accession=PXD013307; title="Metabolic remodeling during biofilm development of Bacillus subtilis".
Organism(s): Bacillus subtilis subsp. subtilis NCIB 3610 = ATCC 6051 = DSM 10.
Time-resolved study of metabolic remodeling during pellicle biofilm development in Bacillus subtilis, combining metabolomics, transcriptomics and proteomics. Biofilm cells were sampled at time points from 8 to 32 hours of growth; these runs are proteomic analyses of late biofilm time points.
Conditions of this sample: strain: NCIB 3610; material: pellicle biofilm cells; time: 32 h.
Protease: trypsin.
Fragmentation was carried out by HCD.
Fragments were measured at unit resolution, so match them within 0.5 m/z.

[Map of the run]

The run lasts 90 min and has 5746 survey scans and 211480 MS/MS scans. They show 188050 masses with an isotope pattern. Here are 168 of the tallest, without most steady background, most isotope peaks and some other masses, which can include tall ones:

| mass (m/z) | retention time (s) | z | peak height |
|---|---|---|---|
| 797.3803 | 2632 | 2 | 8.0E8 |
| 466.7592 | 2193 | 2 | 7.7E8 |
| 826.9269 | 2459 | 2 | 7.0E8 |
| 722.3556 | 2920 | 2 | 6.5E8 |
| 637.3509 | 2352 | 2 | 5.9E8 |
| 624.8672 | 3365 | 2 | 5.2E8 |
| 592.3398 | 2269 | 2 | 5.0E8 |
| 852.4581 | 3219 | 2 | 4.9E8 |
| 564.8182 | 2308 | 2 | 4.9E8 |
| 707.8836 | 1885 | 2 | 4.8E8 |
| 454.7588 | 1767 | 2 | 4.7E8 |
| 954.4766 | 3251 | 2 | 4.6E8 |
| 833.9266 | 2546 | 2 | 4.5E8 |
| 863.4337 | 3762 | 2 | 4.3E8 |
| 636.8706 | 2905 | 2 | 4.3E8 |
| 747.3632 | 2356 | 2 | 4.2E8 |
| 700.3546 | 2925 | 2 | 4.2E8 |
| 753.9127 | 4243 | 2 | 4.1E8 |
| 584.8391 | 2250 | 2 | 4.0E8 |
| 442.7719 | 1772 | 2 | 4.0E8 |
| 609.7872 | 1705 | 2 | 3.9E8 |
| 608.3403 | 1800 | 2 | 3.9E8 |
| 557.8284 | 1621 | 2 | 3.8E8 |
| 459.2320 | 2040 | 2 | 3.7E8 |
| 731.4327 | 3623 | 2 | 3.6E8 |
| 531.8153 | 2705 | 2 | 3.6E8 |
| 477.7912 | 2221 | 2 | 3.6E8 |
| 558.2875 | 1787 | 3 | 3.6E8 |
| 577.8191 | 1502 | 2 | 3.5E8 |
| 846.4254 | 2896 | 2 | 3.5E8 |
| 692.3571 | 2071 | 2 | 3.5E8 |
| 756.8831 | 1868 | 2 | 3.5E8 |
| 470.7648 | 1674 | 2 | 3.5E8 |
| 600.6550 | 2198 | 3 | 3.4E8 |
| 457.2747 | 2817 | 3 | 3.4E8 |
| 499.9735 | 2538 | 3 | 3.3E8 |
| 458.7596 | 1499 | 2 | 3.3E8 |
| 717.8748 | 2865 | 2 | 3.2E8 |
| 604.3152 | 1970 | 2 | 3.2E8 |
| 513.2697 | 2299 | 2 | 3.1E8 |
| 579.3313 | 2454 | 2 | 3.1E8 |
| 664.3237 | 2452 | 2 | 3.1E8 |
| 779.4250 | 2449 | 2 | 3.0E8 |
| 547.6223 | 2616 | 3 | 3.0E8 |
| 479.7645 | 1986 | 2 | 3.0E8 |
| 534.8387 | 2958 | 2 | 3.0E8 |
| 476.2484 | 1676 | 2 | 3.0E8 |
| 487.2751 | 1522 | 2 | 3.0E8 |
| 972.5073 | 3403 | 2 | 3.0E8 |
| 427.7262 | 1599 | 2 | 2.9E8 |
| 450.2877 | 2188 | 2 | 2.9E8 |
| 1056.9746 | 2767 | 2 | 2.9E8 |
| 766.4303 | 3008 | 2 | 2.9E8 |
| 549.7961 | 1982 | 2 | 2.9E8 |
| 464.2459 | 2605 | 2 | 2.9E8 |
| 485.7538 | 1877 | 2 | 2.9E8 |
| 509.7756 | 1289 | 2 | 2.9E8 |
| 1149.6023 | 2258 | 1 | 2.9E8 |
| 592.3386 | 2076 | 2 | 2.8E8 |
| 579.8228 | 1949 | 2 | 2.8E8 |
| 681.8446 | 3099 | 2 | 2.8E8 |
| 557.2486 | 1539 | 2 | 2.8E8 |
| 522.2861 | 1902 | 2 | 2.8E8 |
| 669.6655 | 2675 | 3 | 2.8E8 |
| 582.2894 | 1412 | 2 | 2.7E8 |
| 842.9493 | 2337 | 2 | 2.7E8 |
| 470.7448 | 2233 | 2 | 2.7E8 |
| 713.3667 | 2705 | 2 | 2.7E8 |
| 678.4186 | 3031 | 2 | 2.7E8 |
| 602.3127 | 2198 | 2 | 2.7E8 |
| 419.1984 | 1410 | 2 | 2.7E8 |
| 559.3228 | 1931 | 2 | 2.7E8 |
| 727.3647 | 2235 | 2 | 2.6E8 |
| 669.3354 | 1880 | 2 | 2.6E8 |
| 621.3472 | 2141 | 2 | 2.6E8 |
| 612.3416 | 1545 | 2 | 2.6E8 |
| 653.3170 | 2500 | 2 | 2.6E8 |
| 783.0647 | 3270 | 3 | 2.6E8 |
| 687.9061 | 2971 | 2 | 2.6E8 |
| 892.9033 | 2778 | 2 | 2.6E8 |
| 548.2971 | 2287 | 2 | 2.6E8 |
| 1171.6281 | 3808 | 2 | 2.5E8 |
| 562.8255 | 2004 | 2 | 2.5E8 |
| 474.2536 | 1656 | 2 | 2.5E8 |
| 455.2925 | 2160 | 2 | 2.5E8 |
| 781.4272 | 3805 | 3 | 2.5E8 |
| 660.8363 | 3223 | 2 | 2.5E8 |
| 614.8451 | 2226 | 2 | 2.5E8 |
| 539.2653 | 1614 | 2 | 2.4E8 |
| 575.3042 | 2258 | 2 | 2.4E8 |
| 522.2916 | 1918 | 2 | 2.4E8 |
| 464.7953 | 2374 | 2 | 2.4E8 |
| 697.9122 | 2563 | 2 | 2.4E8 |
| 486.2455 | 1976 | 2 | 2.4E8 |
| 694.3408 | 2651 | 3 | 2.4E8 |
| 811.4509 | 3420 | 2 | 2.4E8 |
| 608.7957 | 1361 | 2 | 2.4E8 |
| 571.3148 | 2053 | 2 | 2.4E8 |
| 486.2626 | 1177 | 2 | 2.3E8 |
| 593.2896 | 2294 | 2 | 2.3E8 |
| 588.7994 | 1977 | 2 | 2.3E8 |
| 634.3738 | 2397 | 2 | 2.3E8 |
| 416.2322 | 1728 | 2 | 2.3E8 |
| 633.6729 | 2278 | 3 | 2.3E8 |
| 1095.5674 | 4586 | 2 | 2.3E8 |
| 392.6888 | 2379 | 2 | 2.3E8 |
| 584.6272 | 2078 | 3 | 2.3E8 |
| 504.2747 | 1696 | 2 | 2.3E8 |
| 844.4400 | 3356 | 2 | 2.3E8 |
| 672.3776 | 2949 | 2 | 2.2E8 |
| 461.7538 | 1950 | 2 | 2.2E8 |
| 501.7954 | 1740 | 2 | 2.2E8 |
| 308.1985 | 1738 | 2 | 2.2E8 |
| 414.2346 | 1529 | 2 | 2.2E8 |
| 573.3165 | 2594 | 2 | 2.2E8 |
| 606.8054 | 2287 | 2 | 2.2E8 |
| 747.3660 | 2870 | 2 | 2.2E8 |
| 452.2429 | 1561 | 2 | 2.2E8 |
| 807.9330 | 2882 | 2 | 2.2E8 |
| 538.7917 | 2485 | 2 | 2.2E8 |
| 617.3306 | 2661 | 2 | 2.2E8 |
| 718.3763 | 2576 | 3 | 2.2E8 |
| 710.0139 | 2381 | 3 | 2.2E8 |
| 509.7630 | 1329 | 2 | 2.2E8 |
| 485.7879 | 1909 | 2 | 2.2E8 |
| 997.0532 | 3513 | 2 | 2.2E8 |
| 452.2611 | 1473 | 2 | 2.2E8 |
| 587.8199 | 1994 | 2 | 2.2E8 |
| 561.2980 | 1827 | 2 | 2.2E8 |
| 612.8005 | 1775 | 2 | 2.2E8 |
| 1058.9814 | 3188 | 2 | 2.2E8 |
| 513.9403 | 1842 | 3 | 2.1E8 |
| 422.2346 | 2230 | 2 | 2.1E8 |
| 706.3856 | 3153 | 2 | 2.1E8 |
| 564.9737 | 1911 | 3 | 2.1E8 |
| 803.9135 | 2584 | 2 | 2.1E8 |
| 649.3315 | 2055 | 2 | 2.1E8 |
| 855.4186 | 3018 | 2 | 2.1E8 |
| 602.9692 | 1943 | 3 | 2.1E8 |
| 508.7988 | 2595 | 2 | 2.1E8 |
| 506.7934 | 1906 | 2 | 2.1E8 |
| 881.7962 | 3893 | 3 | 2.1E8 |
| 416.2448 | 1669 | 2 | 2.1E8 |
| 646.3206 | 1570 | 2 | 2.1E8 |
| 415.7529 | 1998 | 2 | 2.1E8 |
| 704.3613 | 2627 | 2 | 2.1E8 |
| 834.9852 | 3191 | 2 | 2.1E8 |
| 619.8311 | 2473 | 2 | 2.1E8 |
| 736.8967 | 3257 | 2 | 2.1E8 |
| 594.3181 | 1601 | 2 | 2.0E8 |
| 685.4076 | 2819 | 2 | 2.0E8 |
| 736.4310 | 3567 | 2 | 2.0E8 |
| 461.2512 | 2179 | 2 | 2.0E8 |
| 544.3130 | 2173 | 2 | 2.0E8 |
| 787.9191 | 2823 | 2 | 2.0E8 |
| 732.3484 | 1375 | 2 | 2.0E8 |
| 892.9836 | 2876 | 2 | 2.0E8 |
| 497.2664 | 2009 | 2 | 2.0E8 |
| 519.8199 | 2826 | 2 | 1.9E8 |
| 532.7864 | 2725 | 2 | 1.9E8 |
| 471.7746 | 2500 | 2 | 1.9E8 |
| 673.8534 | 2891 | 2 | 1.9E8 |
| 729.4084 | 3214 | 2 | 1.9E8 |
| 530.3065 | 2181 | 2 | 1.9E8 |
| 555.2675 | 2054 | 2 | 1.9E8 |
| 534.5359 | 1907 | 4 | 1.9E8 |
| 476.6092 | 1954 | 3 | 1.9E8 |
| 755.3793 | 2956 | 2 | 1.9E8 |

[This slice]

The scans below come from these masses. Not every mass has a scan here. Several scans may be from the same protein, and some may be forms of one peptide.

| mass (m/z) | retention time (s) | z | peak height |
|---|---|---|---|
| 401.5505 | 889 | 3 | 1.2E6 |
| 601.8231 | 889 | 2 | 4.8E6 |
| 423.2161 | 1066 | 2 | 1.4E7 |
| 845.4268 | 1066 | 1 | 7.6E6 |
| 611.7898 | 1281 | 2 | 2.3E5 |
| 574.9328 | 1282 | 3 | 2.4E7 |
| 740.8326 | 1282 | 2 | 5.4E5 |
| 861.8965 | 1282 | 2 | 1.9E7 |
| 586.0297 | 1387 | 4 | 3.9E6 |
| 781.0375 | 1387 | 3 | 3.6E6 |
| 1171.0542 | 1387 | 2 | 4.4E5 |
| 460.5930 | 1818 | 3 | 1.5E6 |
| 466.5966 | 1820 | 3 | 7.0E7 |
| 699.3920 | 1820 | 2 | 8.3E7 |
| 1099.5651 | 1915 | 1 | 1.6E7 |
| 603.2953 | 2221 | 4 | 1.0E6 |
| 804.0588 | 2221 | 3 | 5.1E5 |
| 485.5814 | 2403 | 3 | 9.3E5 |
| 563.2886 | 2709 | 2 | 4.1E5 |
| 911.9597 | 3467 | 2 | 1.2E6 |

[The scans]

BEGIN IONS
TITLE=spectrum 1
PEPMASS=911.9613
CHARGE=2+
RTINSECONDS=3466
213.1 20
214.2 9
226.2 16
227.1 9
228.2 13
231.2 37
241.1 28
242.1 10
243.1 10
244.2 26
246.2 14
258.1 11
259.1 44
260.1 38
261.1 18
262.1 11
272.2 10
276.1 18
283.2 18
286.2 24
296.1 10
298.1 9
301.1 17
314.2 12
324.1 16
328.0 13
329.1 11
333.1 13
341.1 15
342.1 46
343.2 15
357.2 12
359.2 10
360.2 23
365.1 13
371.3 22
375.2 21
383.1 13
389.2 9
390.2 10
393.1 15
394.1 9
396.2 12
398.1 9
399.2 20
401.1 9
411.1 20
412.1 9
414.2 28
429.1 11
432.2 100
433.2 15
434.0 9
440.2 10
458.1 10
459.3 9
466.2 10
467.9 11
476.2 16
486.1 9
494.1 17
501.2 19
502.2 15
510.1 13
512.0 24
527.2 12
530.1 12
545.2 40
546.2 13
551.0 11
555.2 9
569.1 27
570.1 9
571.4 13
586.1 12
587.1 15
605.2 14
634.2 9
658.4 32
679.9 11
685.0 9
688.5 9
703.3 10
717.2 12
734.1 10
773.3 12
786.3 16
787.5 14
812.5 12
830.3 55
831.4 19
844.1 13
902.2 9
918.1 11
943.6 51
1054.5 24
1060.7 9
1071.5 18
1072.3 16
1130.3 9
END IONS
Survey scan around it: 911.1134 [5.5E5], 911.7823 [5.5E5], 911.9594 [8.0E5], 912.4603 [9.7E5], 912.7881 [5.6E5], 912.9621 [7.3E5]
Interpretation: EETSTGFQLGDLIGDKL (prob. 99%)
Protein: Small ribosomal subunit protein bS1 homolog (ypfD, P38494)
Peak annotations: 375.2 y3 +DKL | 432.2 y4 +G | 545.2 y5 +I | 658.4 y6 +L | 773.3 y7 +D | 830.3 y8 +G | 943.6 y9 +L | 1071.5 y10 +Q | 259.1 b2 +EE | 360.2 b3 +T | 605.2 b6 +STG | 357.2 y3-H2O | 414.2 y4-H2O | 1054.5 y10-NH3 | 342.1 b3-H2O | 429.1 b4-H2O | 530.1 b5-H2O | 587.1 b6-H2O | 231.2 a2 | 433.2 y4 iso1 | 546.2 y5 iso1 | 831.4 y8 iso1

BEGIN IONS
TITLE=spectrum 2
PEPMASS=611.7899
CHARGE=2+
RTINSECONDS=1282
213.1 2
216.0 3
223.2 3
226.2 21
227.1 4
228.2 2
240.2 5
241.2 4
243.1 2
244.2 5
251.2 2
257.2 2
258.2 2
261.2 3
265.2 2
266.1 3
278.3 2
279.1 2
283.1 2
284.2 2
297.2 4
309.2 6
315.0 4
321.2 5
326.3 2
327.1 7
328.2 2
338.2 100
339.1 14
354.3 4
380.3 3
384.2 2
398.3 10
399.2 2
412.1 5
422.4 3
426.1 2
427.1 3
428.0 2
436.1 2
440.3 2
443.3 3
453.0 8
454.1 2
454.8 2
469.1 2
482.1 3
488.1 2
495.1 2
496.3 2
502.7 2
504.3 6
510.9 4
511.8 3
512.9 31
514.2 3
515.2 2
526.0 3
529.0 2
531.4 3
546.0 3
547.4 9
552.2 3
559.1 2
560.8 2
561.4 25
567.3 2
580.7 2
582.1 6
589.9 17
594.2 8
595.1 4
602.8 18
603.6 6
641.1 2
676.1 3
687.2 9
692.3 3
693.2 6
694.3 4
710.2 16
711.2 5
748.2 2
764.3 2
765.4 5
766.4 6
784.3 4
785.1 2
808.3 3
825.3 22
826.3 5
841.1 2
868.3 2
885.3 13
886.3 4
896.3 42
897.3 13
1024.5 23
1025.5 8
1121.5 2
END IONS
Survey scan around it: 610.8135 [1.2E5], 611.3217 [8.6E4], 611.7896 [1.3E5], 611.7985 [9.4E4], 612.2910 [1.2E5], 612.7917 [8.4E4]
Interpretation: TPKADQEDYR (prob. 99%)
Protein: Small ribosomal subunit protein bS1 homolog (ypfD, P38494)
Peak annotations: 338.2 y2 +YR | 453.0 y3 +D | 582.1 y4 +E | 710.2 y5 +Q | 825.3 y6 +D | 896.3 y7 +A | 1024.5 y8 +K | 512.9 y8(2+) | 1121.5 y9 +P | 561.4 y9(2+) | 327.1 b3 +TPK | 398.3 b4 +A | 885.3 b8 | 692.3 y5-H2O | 693.2 y5-NH3 | 495.1 b5-H2O | 496.3 b5-NH3 | 868.3 b8-NH3 | 602.8 parent-H2O(2+) | 399.2 b4 iso1 | 454.1 y3 iso1 | 711.2 y5 iso1 | 826.3 y6 iso1 | 886.3 b8 iso1 | 897.3 y7 iso1 | 1025.5 y8 iso1

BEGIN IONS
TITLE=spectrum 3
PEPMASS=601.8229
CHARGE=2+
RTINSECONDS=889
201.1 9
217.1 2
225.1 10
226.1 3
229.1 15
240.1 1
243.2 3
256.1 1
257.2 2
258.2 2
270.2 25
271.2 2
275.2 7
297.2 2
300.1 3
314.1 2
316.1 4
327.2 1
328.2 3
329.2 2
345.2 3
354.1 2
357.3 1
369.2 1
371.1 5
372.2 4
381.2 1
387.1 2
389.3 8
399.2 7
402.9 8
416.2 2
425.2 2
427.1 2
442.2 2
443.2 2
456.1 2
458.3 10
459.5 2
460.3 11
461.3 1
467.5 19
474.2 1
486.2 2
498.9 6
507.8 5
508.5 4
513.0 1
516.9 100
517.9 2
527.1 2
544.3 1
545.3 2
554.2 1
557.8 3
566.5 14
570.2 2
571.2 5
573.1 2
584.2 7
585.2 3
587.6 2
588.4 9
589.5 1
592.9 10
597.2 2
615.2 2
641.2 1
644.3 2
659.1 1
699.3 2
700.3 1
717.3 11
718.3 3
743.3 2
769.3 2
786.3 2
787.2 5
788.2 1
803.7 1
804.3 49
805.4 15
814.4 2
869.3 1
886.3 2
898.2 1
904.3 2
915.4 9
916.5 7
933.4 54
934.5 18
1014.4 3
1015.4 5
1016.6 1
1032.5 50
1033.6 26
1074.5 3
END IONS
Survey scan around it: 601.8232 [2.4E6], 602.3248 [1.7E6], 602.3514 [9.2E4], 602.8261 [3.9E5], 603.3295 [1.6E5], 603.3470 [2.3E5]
Interpretation: AVVESEQANKK (prob. 99%)
Protein: Small ribosomal subunit protein bS1 homolog (ypfD, P38494)
Peak annotations: 275.2 y2 +KK | 389.3 y3 +N | 460.3 y4 +A | 588.4 y5 +Q | 717.3 y6 +E | 804.3 y7 +S | 402.9 y7(2+) | 933.4 y8 +E | 467.5 y8(2+) | 1032.5 y9 +V | 516.9 y9(2+) | 566.5 y10(2+) +V | 270.2 b3 +AVV | 399.2 b4 +E | 258.2 y2-NH3 | 442.2 y4-H2O | 915.4 y8-H2O | 1015.4 y9-NH3 | 507.8 y9-H2O(2+) | 458.3 a5 or y8-H2O(2+) | 592.9 parent-H2O(2+) | 461.3 y4 iso1 | 589.5 y5 iso1 | 718.3 y6 iso1 | 805.4 y7 iso1 | 934.5 y8 iso1 | 1016.6 y9-NH3 iso1 | 1033.6 y9 iso1

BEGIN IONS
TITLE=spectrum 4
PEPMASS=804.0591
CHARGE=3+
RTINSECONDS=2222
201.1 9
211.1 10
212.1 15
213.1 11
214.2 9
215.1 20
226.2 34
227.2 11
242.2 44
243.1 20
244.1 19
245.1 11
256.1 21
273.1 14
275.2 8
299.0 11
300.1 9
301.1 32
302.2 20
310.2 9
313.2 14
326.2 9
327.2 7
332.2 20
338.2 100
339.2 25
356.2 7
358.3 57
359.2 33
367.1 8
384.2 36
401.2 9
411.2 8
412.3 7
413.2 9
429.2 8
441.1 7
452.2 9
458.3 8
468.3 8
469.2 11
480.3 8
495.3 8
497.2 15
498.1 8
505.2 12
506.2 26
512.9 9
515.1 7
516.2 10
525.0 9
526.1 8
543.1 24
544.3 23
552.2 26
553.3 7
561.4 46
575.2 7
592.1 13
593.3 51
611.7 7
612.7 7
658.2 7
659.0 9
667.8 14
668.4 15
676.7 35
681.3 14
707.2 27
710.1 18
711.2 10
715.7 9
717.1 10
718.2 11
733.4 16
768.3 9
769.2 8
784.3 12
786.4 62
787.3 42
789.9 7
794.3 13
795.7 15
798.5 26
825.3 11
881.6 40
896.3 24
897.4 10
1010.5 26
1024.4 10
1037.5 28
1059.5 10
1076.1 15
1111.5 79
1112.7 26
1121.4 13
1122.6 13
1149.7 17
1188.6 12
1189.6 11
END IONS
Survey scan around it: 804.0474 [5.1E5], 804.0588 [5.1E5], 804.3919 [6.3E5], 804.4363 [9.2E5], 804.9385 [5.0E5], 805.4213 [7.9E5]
Against scan 2, the neutral mass is about 1187.59 Da heavier. The peaks in common include scan 2's y2, y6, y7, y8, y9 and y9(2+).
Interpretation: ISLSMRELEETPKADQEDYR (prob. 99%)
Protein: Small ribosomal subunit protein bS1 homolog (ypfD, P38494)
Peak annotations: 338.2 y2 +YR | 825.3 y6 | 896.3 y7 +A | 1024.4 y8 +K | 1121.4 y9 +P | 561.4 y9(2+) | 611.7 y10(2+) +T | 676.7 y11(2+) +E | 575.2 y14(3+) +ELE | 201.1 b2 +IS | 401.2 b4 +LS | 1059.5 b9 | 1188.6 b10 +E | 897.4 y7 iso1 | 1189.6 b10 iso1

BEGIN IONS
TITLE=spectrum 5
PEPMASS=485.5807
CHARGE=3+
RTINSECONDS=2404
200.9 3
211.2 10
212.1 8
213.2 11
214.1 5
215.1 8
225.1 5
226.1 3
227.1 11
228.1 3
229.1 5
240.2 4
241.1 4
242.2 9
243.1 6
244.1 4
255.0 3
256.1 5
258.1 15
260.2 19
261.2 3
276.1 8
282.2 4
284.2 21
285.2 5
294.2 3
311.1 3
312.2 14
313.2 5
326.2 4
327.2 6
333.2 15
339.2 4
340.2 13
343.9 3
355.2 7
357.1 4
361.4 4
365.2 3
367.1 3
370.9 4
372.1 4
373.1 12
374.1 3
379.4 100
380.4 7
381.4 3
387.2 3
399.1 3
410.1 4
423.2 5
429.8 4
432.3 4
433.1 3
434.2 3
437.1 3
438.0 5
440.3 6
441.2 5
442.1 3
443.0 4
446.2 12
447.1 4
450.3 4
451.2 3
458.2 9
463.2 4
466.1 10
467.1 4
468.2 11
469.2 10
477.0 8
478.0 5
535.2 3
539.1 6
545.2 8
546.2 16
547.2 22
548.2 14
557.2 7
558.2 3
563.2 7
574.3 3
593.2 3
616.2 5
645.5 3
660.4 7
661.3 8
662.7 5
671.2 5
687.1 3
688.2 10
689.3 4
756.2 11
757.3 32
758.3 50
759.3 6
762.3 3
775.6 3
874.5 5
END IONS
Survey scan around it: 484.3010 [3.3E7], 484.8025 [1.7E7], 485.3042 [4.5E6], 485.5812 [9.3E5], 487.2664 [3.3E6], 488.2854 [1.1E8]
Interpretation: DTLPGPWNQIGEK (prob. 90%)
Protein: Small ribosomal subunit protein bS1 homolog (ypfD, P38494)
Peak annotations: 276.1 y2 +EK | 333.2 y3 +G | 446.2 y4 +I | 574.3 y5 +Q | 688.2 y6 +N | 874.5 y7 +W | 258.1 y2-H2O | 312.2 b3-H2O | 466.1 b5-H2O | 447.1 y4 iso1 | 467.1 b5-H2O iso1 | 689.3 y6 iso1

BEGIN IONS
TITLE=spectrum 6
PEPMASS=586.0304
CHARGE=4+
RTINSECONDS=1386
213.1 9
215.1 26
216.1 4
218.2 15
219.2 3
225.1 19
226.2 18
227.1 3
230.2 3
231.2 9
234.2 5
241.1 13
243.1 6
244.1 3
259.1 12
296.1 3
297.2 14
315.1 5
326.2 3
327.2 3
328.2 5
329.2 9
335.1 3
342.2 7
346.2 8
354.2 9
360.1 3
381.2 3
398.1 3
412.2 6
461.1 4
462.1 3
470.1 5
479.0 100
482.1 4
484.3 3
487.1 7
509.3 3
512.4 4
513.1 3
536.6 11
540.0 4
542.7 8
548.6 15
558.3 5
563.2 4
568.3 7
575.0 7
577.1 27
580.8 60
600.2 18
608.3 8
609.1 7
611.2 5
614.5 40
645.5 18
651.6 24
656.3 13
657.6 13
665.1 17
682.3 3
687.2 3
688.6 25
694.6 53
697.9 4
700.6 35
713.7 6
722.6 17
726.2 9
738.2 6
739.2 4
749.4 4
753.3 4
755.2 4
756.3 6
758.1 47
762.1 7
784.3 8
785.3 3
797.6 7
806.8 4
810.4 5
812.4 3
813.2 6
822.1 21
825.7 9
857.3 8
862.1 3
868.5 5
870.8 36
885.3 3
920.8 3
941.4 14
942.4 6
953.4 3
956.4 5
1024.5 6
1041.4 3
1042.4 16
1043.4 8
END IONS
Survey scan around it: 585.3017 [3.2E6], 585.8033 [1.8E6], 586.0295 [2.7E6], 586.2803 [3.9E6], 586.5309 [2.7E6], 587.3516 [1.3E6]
Interpretation: ELEETPKADQEDYRQYQAK (prob. 99%)
Protein: Small ribosomal subunit protein bS1 homolog (ypfD, P38494)
Peak annotations: 218.2 y2 +AK | 346.2 y3 +Q | 509.3 y4 +Y | 956.4 y7 +YRQ | 479.0 y7(2+) | 536.6 y8(2+) +D | 665.1 y10(2+) +QE | 722.6 y11(2+) +D | 758.1 y12(2+) +A | 822.1 y13(2+) +K | 548.6 y13(3+) | 870.8 y14(2+) +P | 580.8 y14(3+) | 614.5 y15(3+) +T | 657.6 y16(3+) +E | 700.6 y17(3+) +E | 243.1 b2 +EL | 329.2 y3-NH3 | 225.1 b2-H2O | 354.2 b3-H2O | 215.1 a2

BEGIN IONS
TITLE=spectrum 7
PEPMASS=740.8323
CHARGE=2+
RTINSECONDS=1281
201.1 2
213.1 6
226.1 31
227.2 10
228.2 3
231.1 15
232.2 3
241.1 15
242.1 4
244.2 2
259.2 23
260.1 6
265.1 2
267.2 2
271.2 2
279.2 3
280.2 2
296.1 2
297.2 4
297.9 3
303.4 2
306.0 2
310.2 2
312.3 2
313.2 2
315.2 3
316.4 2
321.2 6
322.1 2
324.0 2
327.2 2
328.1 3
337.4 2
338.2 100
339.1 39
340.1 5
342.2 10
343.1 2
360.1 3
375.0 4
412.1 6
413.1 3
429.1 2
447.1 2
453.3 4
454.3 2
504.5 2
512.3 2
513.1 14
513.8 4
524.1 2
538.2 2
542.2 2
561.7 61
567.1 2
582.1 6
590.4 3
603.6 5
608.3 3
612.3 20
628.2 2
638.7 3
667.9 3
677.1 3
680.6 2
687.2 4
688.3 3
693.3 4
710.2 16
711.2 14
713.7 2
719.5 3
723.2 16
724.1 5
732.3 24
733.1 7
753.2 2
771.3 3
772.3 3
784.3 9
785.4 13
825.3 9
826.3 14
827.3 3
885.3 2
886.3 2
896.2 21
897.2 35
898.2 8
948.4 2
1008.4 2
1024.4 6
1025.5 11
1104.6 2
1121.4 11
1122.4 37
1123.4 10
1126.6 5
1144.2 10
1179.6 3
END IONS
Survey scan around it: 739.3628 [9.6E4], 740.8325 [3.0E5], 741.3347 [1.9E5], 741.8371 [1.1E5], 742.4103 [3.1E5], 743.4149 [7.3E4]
Compared with scan 2, the neutral mass is about 258.08 Da heavier. The two peak together, so the shorter may have broken off the longer in the ion source. Shared peaks include that scan's y4, y5, y6, y7, y8, y8(2+), y9 and y9(2+).
Interpretation: EETPKADQEDYR (prob. 99%)
Protein: Small ribosomal subunit protein bS1 homolog (ypfD, P38494)
Peak annotations: 338.2 y2 +YR | 453.3 y3 +D | 582.1 y4 +E | 710.2 y5 +Q | 825.3 y6 +D | 896.2 y7 +A | 1024.4 y8 +K | 513.1 y8(2+) | 1121.4 y9 +P | 561.7 y9(2+) | 612.3 y10(2+) +T | 259.2 b2 +EE | 360.1 b3 +T | 771.3 b7 | 693.3 y5-NH3 | 241.1 b2-H2O | 342.2 b3-H2O | 567.1 b5-H2O | 753.2 b7-H2O | 231.1 a2 | 454.3 y3 iso1

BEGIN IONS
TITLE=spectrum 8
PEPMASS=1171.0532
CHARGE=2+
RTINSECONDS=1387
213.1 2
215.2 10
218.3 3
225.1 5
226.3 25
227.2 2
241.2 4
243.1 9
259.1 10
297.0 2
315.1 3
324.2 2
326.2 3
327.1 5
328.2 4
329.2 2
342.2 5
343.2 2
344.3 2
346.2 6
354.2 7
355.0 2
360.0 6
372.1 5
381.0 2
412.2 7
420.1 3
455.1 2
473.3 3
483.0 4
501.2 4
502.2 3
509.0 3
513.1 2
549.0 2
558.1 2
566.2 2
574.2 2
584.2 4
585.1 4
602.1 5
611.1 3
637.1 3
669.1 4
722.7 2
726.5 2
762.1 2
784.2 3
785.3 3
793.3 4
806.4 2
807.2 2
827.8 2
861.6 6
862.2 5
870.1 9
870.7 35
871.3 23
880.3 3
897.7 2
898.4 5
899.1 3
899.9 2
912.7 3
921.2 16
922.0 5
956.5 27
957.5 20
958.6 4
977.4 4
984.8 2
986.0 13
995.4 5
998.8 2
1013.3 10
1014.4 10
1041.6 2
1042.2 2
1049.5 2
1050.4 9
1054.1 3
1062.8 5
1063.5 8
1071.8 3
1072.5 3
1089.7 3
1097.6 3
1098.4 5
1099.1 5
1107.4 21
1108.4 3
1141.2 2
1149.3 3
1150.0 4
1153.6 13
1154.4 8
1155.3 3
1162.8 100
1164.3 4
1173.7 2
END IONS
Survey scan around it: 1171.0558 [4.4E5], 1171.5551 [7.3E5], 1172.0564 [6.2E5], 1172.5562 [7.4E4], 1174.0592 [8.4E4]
The same neutral mass as scan 6, at another charge and at about the same time. Recurring here: scan 6's b2, y2, y3, y7 and y14(2+).
Interpretation: ELEETPKADQEDYRQYQAK (prob. 99%)
Protein: Small ribosomal subunit protein bS1 homolog (ypfD, P38494)
Peak annotations: 218.3 y2 +AK | 346.2 y3 +Q | 793.3 y6 +RQY | 956.5 y7 +Y | 870.7 y14(2+) | 921.2 y15(2+) +T | 1050.4 y17(2+) +EE | 243.1 b2 +EL | 372.1 b3 +E | 501.2 b4 +E | 602.1 b5 +T | 898.4 b8 +PKA | 1013.3 b9 +D | 225.1 b2-H2O | 354.2 b3-H2O | 995.4 b9-H2O | 215.2 a2 | 473.3 a4 | 957.5 y7 iso1

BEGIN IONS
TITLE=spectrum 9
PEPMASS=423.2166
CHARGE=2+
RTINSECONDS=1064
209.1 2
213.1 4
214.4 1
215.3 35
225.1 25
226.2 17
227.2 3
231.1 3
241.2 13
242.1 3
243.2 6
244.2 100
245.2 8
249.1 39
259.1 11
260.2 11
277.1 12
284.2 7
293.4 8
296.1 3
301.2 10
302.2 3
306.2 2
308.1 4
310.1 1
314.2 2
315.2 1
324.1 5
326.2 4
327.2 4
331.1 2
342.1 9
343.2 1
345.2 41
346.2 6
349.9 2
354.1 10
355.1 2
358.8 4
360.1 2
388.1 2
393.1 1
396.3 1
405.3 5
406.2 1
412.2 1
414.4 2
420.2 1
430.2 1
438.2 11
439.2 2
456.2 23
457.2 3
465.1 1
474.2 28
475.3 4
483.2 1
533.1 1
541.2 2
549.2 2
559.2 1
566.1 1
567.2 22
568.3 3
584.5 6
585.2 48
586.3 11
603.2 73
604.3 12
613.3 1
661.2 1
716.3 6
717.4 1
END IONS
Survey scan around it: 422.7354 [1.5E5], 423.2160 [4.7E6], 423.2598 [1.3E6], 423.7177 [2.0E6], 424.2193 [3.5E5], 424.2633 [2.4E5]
Interpretation: ELEETPK (prob. 98%)
Protein: Small ribosomal subunit protein bS1 homolog (ypfD, P38494)
Peak annotations: 244.2 y2 +PK | 345.2 y3 +T | 474.2 y4 +E | 603.2 y5 +E | 716.3 y6 +L | 358.8 y6(2+) | 243.2 b2 +EL | 327.2 y3-H2O | 456.2 y4-H2O | 225.1 b2-H2O | 354.1 b3-H2O | 215.3 a2 | 355.1 b3-H2O iso1 | 475.3 y4 iso1 | 604.3 y5 iso1 | 717.4 y6 iso1

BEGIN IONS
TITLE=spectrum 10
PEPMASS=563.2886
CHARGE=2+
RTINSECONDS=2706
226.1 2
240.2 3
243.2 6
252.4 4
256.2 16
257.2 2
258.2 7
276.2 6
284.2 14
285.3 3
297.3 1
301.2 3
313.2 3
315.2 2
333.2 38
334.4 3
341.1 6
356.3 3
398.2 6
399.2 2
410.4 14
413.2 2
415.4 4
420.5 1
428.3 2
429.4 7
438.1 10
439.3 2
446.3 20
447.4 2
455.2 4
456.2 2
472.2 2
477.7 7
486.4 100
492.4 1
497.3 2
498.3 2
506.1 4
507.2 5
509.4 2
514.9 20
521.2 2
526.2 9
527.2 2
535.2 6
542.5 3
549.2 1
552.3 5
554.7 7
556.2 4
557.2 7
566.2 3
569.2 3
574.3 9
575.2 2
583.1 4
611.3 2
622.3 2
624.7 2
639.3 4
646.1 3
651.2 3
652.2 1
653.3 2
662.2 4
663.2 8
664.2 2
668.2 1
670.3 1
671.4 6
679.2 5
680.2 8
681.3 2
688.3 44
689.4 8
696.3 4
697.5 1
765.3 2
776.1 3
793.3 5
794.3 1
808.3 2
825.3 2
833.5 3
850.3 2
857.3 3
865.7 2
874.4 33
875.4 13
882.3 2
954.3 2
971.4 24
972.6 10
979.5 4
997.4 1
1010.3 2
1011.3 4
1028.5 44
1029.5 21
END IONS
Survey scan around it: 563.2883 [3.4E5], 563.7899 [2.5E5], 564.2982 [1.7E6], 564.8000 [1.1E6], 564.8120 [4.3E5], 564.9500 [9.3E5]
Against scan 5, the neutral mass is about 329.16 Da lighter. Recurring here: scan 5's y2, y3, y4, y5, y6 and y7.
Interpretation: PGPWNQIGEK (prob. 99%)
Protein: Small ribosomal subunit protein bS1 homolog (ypfD, P38494)
Peak annotations: 276.2 y2 +EK | 333.2 y3 +G | 446.3 y4 +I | 574.3 y5 +Q | 688.3 y6 +N | 874.4 y7 +W | 971.4 y8 +P | 486.4 y8(2+) | 1028.5 y9 +G | 514.9 y9(2+) | 438.1 b4 | 552.3 b5 +N | 680.2 b6 +Q | 793.3 b7 +I | 979.5 b9 +GE | 258.2 y2-H2O | 428.3 y4-H2O | 556.2 y5-H2O | 557.2 y5-NH3 | 671.4 y6-NH3 | 535.2 b5-NH3 | 662.2 b6-H2O | 663.2 b6-NH3 | 765.3 a7 | 439.3 b4 iso1 | 447.4 y4 iso1 | 575.2 y5 iso1 | 664.2 b6-NH3 iso1 | 681.3 b6 iso1 | 689.4 y6 iso1 | 794.3 b7 iso1 | 875.4 y7 iso1 | 972.6 y8 iso1 | 1029.5 y9 iso1

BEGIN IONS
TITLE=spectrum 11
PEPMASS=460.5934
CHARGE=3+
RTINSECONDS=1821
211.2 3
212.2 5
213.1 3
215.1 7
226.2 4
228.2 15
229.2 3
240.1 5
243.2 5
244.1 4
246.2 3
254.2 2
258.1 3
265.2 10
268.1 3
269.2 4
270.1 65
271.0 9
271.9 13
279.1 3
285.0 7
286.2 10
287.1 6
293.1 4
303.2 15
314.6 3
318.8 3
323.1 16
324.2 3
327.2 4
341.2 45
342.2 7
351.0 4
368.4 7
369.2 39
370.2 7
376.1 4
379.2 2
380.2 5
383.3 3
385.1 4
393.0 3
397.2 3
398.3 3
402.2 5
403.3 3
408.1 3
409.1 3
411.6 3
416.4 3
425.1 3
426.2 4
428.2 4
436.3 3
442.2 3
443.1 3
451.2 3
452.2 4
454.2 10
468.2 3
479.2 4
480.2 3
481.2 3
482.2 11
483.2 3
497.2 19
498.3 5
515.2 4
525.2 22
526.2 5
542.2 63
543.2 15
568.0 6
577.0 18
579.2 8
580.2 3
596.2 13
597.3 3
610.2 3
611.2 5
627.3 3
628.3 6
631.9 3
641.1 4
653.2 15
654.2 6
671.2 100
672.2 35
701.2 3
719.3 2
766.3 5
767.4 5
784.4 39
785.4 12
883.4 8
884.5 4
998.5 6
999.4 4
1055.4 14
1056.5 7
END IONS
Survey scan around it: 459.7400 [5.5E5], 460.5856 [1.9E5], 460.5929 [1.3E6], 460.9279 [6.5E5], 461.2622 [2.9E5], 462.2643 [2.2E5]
Interpretation: VKPGDVLEGT[-18.0106]VQR (prob. 90%)
Protein: Small ribosomal subunit protein bS1 homolog (ypfD, P38494)
Peak annotations: 303.2 y2 +QR | 402.2 y3 +V | 542.2 y5 +GT[-18.0106] | 271.9 y5(2+) | 671.2 y6 +E | 784.4 y7 +L | 883.4 y8 +V | 442.2 y8(2+) | 998.5 y9 +D | 1055.4 y10 +G | 577.0 y11(2+) +P | 228.2 b2 +VK | 497.2 b5 +PGD | 596.2 b6 +V | 525.2 y5-NH3 | 653.2 y6-H2O | 498.3 b5 iso1 | 526.2 y5-NH3 iso1 | 543.2 y5 iso1 | 597.3 b6 iso1 | 672.2 y6 iso1 | 785.4 y7 iso1 | 884.5 y8 iso1 | 999.4 y9 iso1 | 1056.5 y10 iso1

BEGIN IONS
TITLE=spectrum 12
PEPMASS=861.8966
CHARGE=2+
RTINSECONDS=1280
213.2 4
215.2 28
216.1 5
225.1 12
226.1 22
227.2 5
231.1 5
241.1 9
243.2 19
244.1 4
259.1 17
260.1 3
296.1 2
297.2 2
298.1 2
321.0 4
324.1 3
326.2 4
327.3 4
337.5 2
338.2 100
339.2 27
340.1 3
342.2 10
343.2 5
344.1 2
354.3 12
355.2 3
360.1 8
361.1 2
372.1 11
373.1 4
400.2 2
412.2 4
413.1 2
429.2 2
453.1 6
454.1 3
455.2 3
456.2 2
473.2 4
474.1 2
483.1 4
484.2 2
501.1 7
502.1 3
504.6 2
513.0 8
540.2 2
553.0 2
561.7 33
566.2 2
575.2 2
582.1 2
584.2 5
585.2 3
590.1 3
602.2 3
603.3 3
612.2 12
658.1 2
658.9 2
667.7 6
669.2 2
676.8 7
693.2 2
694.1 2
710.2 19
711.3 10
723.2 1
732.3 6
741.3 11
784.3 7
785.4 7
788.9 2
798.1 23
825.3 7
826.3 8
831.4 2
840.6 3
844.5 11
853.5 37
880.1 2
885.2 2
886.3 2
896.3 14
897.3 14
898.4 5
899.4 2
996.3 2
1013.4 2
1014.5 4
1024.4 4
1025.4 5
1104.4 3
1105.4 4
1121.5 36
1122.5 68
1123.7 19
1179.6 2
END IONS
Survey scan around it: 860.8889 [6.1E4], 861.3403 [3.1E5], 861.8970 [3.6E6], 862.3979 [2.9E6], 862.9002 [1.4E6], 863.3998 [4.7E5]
Compared with scan 7, the neutral mass is about 242.13 Da heavier. The two peak together, so the shorter may have broken off the longer in the ion source. Recurring here: scan 7's y2, y3, y5, y6, y7, y8, y9 and y9(2+). Moved by the same mass: that scan's b2 to 501.1 (b4 here), b3 to 602.2 (b5 here), b7 to 1013.4 (b9 here).
Interpretation: ELEETPKADQEDYR (prob. 99%)
Protein: Small ribosomal subunit protein bS1 homolog (ypfD, P38494)
Peak annotations: 338.2 y2 +YR | 453.1 y3 +D | 710.2 y5 +QE | 825.3 y6 +D | 896.3 y7 +A | 1024.4 y8 +K | 1121.5 y9 +P | 561.7 y9(2+) | 741.3 y12(2+) +EET | 243.2 b2 +EL | 372.1 b3 +E | 501.1 b4 +E | 602.2 b5 +T | 898.4 b8 +PKA | 1013.4 b9 +D | 225.1 b2-H2O | 483.1 b4-H2O | 584.2 b5-H2O | 996.3 b9-NH3 | 215.2 a2 | 473.2 a4 | 373.1 b3 iso1 | 484.2 b4-H2O iso1 | 502.1 b4 iso1 | 711.3 y5 iso1 | 899.4 b8 iso1

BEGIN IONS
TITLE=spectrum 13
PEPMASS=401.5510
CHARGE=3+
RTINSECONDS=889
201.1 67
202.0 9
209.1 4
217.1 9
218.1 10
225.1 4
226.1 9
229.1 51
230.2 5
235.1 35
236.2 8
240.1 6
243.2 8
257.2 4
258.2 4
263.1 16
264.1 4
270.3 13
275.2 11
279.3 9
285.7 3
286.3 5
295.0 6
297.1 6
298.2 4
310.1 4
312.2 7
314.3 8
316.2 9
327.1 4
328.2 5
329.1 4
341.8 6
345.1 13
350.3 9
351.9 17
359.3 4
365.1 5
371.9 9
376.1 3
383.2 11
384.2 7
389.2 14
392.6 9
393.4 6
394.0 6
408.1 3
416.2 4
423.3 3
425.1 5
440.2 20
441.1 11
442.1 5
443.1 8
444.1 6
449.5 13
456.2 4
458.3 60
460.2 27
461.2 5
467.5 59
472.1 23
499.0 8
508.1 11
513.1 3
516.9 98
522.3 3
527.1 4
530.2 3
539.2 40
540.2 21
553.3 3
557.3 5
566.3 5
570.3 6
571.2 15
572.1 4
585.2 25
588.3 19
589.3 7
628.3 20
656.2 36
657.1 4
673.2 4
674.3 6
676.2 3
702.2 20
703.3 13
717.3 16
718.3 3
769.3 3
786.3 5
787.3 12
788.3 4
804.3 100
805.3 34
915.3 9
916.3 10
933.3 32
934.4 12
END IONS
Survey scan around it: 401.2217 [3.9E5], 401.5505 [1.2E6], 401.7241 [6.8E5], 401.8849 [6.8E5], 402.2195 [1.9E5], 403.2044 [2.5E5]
The same neutral mass as scan 3, at another charge and at about the same time. The peaks in common include scan 3's y4, y5, y6, y7, y8, y8(2+), y9(2+) and y10(2+).
Interpretation: AVVESEQANKK (prob. 99%)
Protein: Small ribosomal subunit protein bS1 homolog (ypfD, P38494)
Peak annotations: 275.2 y2 +KK | 389.2 y3 +N | 460.2 y4 +A | 588.3 y5 +Q | 717.3 y6 +E | 804.3 y7 +S | 933.3 y8 +E | 467.5 y8(2+) | 516.9 y9(2+) +V | 566.3 y10(2+) +V | 443.1 y4-NH3 | 571.2 y5-NH3 | 350.3 y6-H2O(2+) | 787.3 y7-NH3 | 916.3 y8-NH3 | 461.2 y4 iso1 | 572.1 y5-NH3 iso1 | 589.3 y5 iso1 | 718.3 y6 iso1 | 788.3 y7-NH3 iso1 | 805.3 y7 iso1 | 934.4 y8 iso1

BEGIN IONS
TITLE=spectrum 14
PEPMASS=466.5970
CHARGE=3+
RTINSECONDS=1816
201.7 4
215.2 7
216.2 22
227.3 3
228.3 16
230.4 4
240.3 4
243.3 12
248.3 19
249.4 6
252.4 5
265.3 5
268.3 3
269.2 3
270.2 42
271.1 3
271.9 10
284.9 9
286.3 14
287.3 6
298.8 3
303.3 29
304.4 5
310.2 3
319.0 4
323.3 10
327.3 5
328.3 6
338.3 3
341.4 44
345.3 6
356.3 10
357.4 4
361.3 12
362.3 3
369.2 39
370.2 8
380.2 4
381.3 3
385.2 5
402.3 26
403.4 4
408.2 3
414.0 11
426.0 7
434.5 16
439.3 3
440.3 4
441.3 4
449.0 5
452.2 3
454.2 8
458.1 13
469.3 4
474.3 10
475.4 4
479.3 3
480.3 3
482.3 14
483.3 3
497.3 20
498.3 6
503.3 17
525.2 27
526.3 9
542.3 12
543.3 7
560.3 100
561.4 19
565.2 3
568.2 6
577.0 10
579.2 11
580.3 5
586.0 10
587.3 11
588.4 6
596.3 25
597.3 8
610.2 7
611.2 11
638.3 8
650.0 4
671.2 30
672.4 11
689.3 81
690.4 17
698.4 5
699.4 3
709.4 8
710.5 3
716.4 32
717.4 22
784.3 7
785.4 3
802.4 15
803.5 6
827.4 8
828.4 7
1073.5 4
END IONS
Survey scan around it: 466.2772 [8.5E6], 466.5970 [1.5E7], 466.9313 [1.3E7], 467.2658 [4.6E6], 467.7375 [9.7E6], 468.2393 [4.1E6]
Relative to scan 11, this peptide measures about 18.01 Da heavier. Shared peaks include that scan's b2, b5, b6, y2 and y3. Shifted by that mass, divided by the ion's charge: that scan's y5 to 560.3, y6 to 689.3, y7 to 802.4, y10 to 1073.5, y11(2+) to 586.0.
Interpretation: VKPGDVLEGTVQR (prob. 99%)
Protein: Small ribosomal subunit protein bS1 homolog (ypfD, P38494)
Peak annotations: 303.3 y2 +QR | 402.3 y3 +V | 503.3 y4 +T | 560.3 y5 +G | 689.3 y6 +E | 345.3 y6(2+) | 802.4 y7 +L | 1073.5 y10 +GDV | 586.0 y11(2+) +P | 650.0 y12(2+) +K | 228.3 b2 +VK | 497.3 b5 +PGD | 596.3 b6 +V | 298.8 b6(2+) | 709.4 b7 +L | 385.2 y3-NH3 | 542.3 y5-H2O | 577.0 y11-H2O(2+) | 479.3 b5-H2O | 403.4 y3 iso1 | 498.3 b5 iso1 | 561.4 y5 iso1 | 597.3 b6 iso1 | 690.4 y6 iso1 | 710.5 b7 iso1 | 803.5 y7 iso1

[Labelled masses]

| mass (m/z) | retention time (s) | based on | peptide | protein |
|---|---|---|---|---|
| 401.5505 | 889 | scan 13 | AVVESEQANKK | ypfD |
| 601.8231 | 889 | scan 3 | AVVESEQANKK | ypfD |
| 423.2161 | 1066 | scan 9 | ELEETPK | ypfD |
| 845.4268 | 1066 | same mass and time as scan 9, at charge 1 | ELEETPK | ypfD |
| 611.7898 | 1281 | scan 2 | TPKADQEDYR | ypfD |
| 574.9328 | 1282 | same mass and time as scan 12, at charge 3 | ELEETPKADQEDYR | ypfD |
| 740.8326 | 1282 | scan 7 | EETPKADQEDYR | ypfD |
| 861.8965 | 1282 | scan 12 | ELEETPKADQEDYR | ypfD |
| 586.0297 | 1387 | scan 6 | ELEETPKADQEDYRQYQAK | ypfD |
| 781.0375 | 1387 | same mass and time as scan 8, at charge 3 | ELEETPKADQEDYRQYQAK | ypfD |
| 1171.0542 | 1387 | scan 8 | ELEETPKADQEDYRQYQAK | ypfD |
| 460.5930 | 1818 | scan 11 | VKPGDVLEGT[-18.0106]VQR | ypfD |
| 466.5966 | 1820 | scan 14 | VKPGDVLEGTVQR | ypfD |
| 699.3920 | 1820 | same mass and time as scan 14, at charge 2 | VKPGDVLEGTVQR | ypfD |
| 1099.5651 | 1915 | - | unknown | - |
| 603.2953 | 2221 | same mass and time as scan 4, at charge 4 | ISLSMRELEETPKADQEDYR | ypfD |
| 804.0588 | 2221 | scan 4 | ISLSMRELEETPKADQEDYR | ypfD |
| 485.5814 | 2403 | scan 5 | DTLPGPWNQIGEK | ypfD |
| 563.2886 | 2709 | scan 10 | PGPWNQIGEK | ypfD |
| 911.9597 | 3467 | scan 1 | EETSTGFQLGDLIGDKL | ypfD |

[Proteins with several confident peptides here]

- Scans 1, 2, 3, 4, 5, 6, 7, 8, 9, 10, 11, 12, 13 and 14: 11 peptides of Small ribosomal subunit protein bS1 homolog (ypfD, P38494). These scans cover residues 168-178, 257-282 and 337-378 of its 382 residues.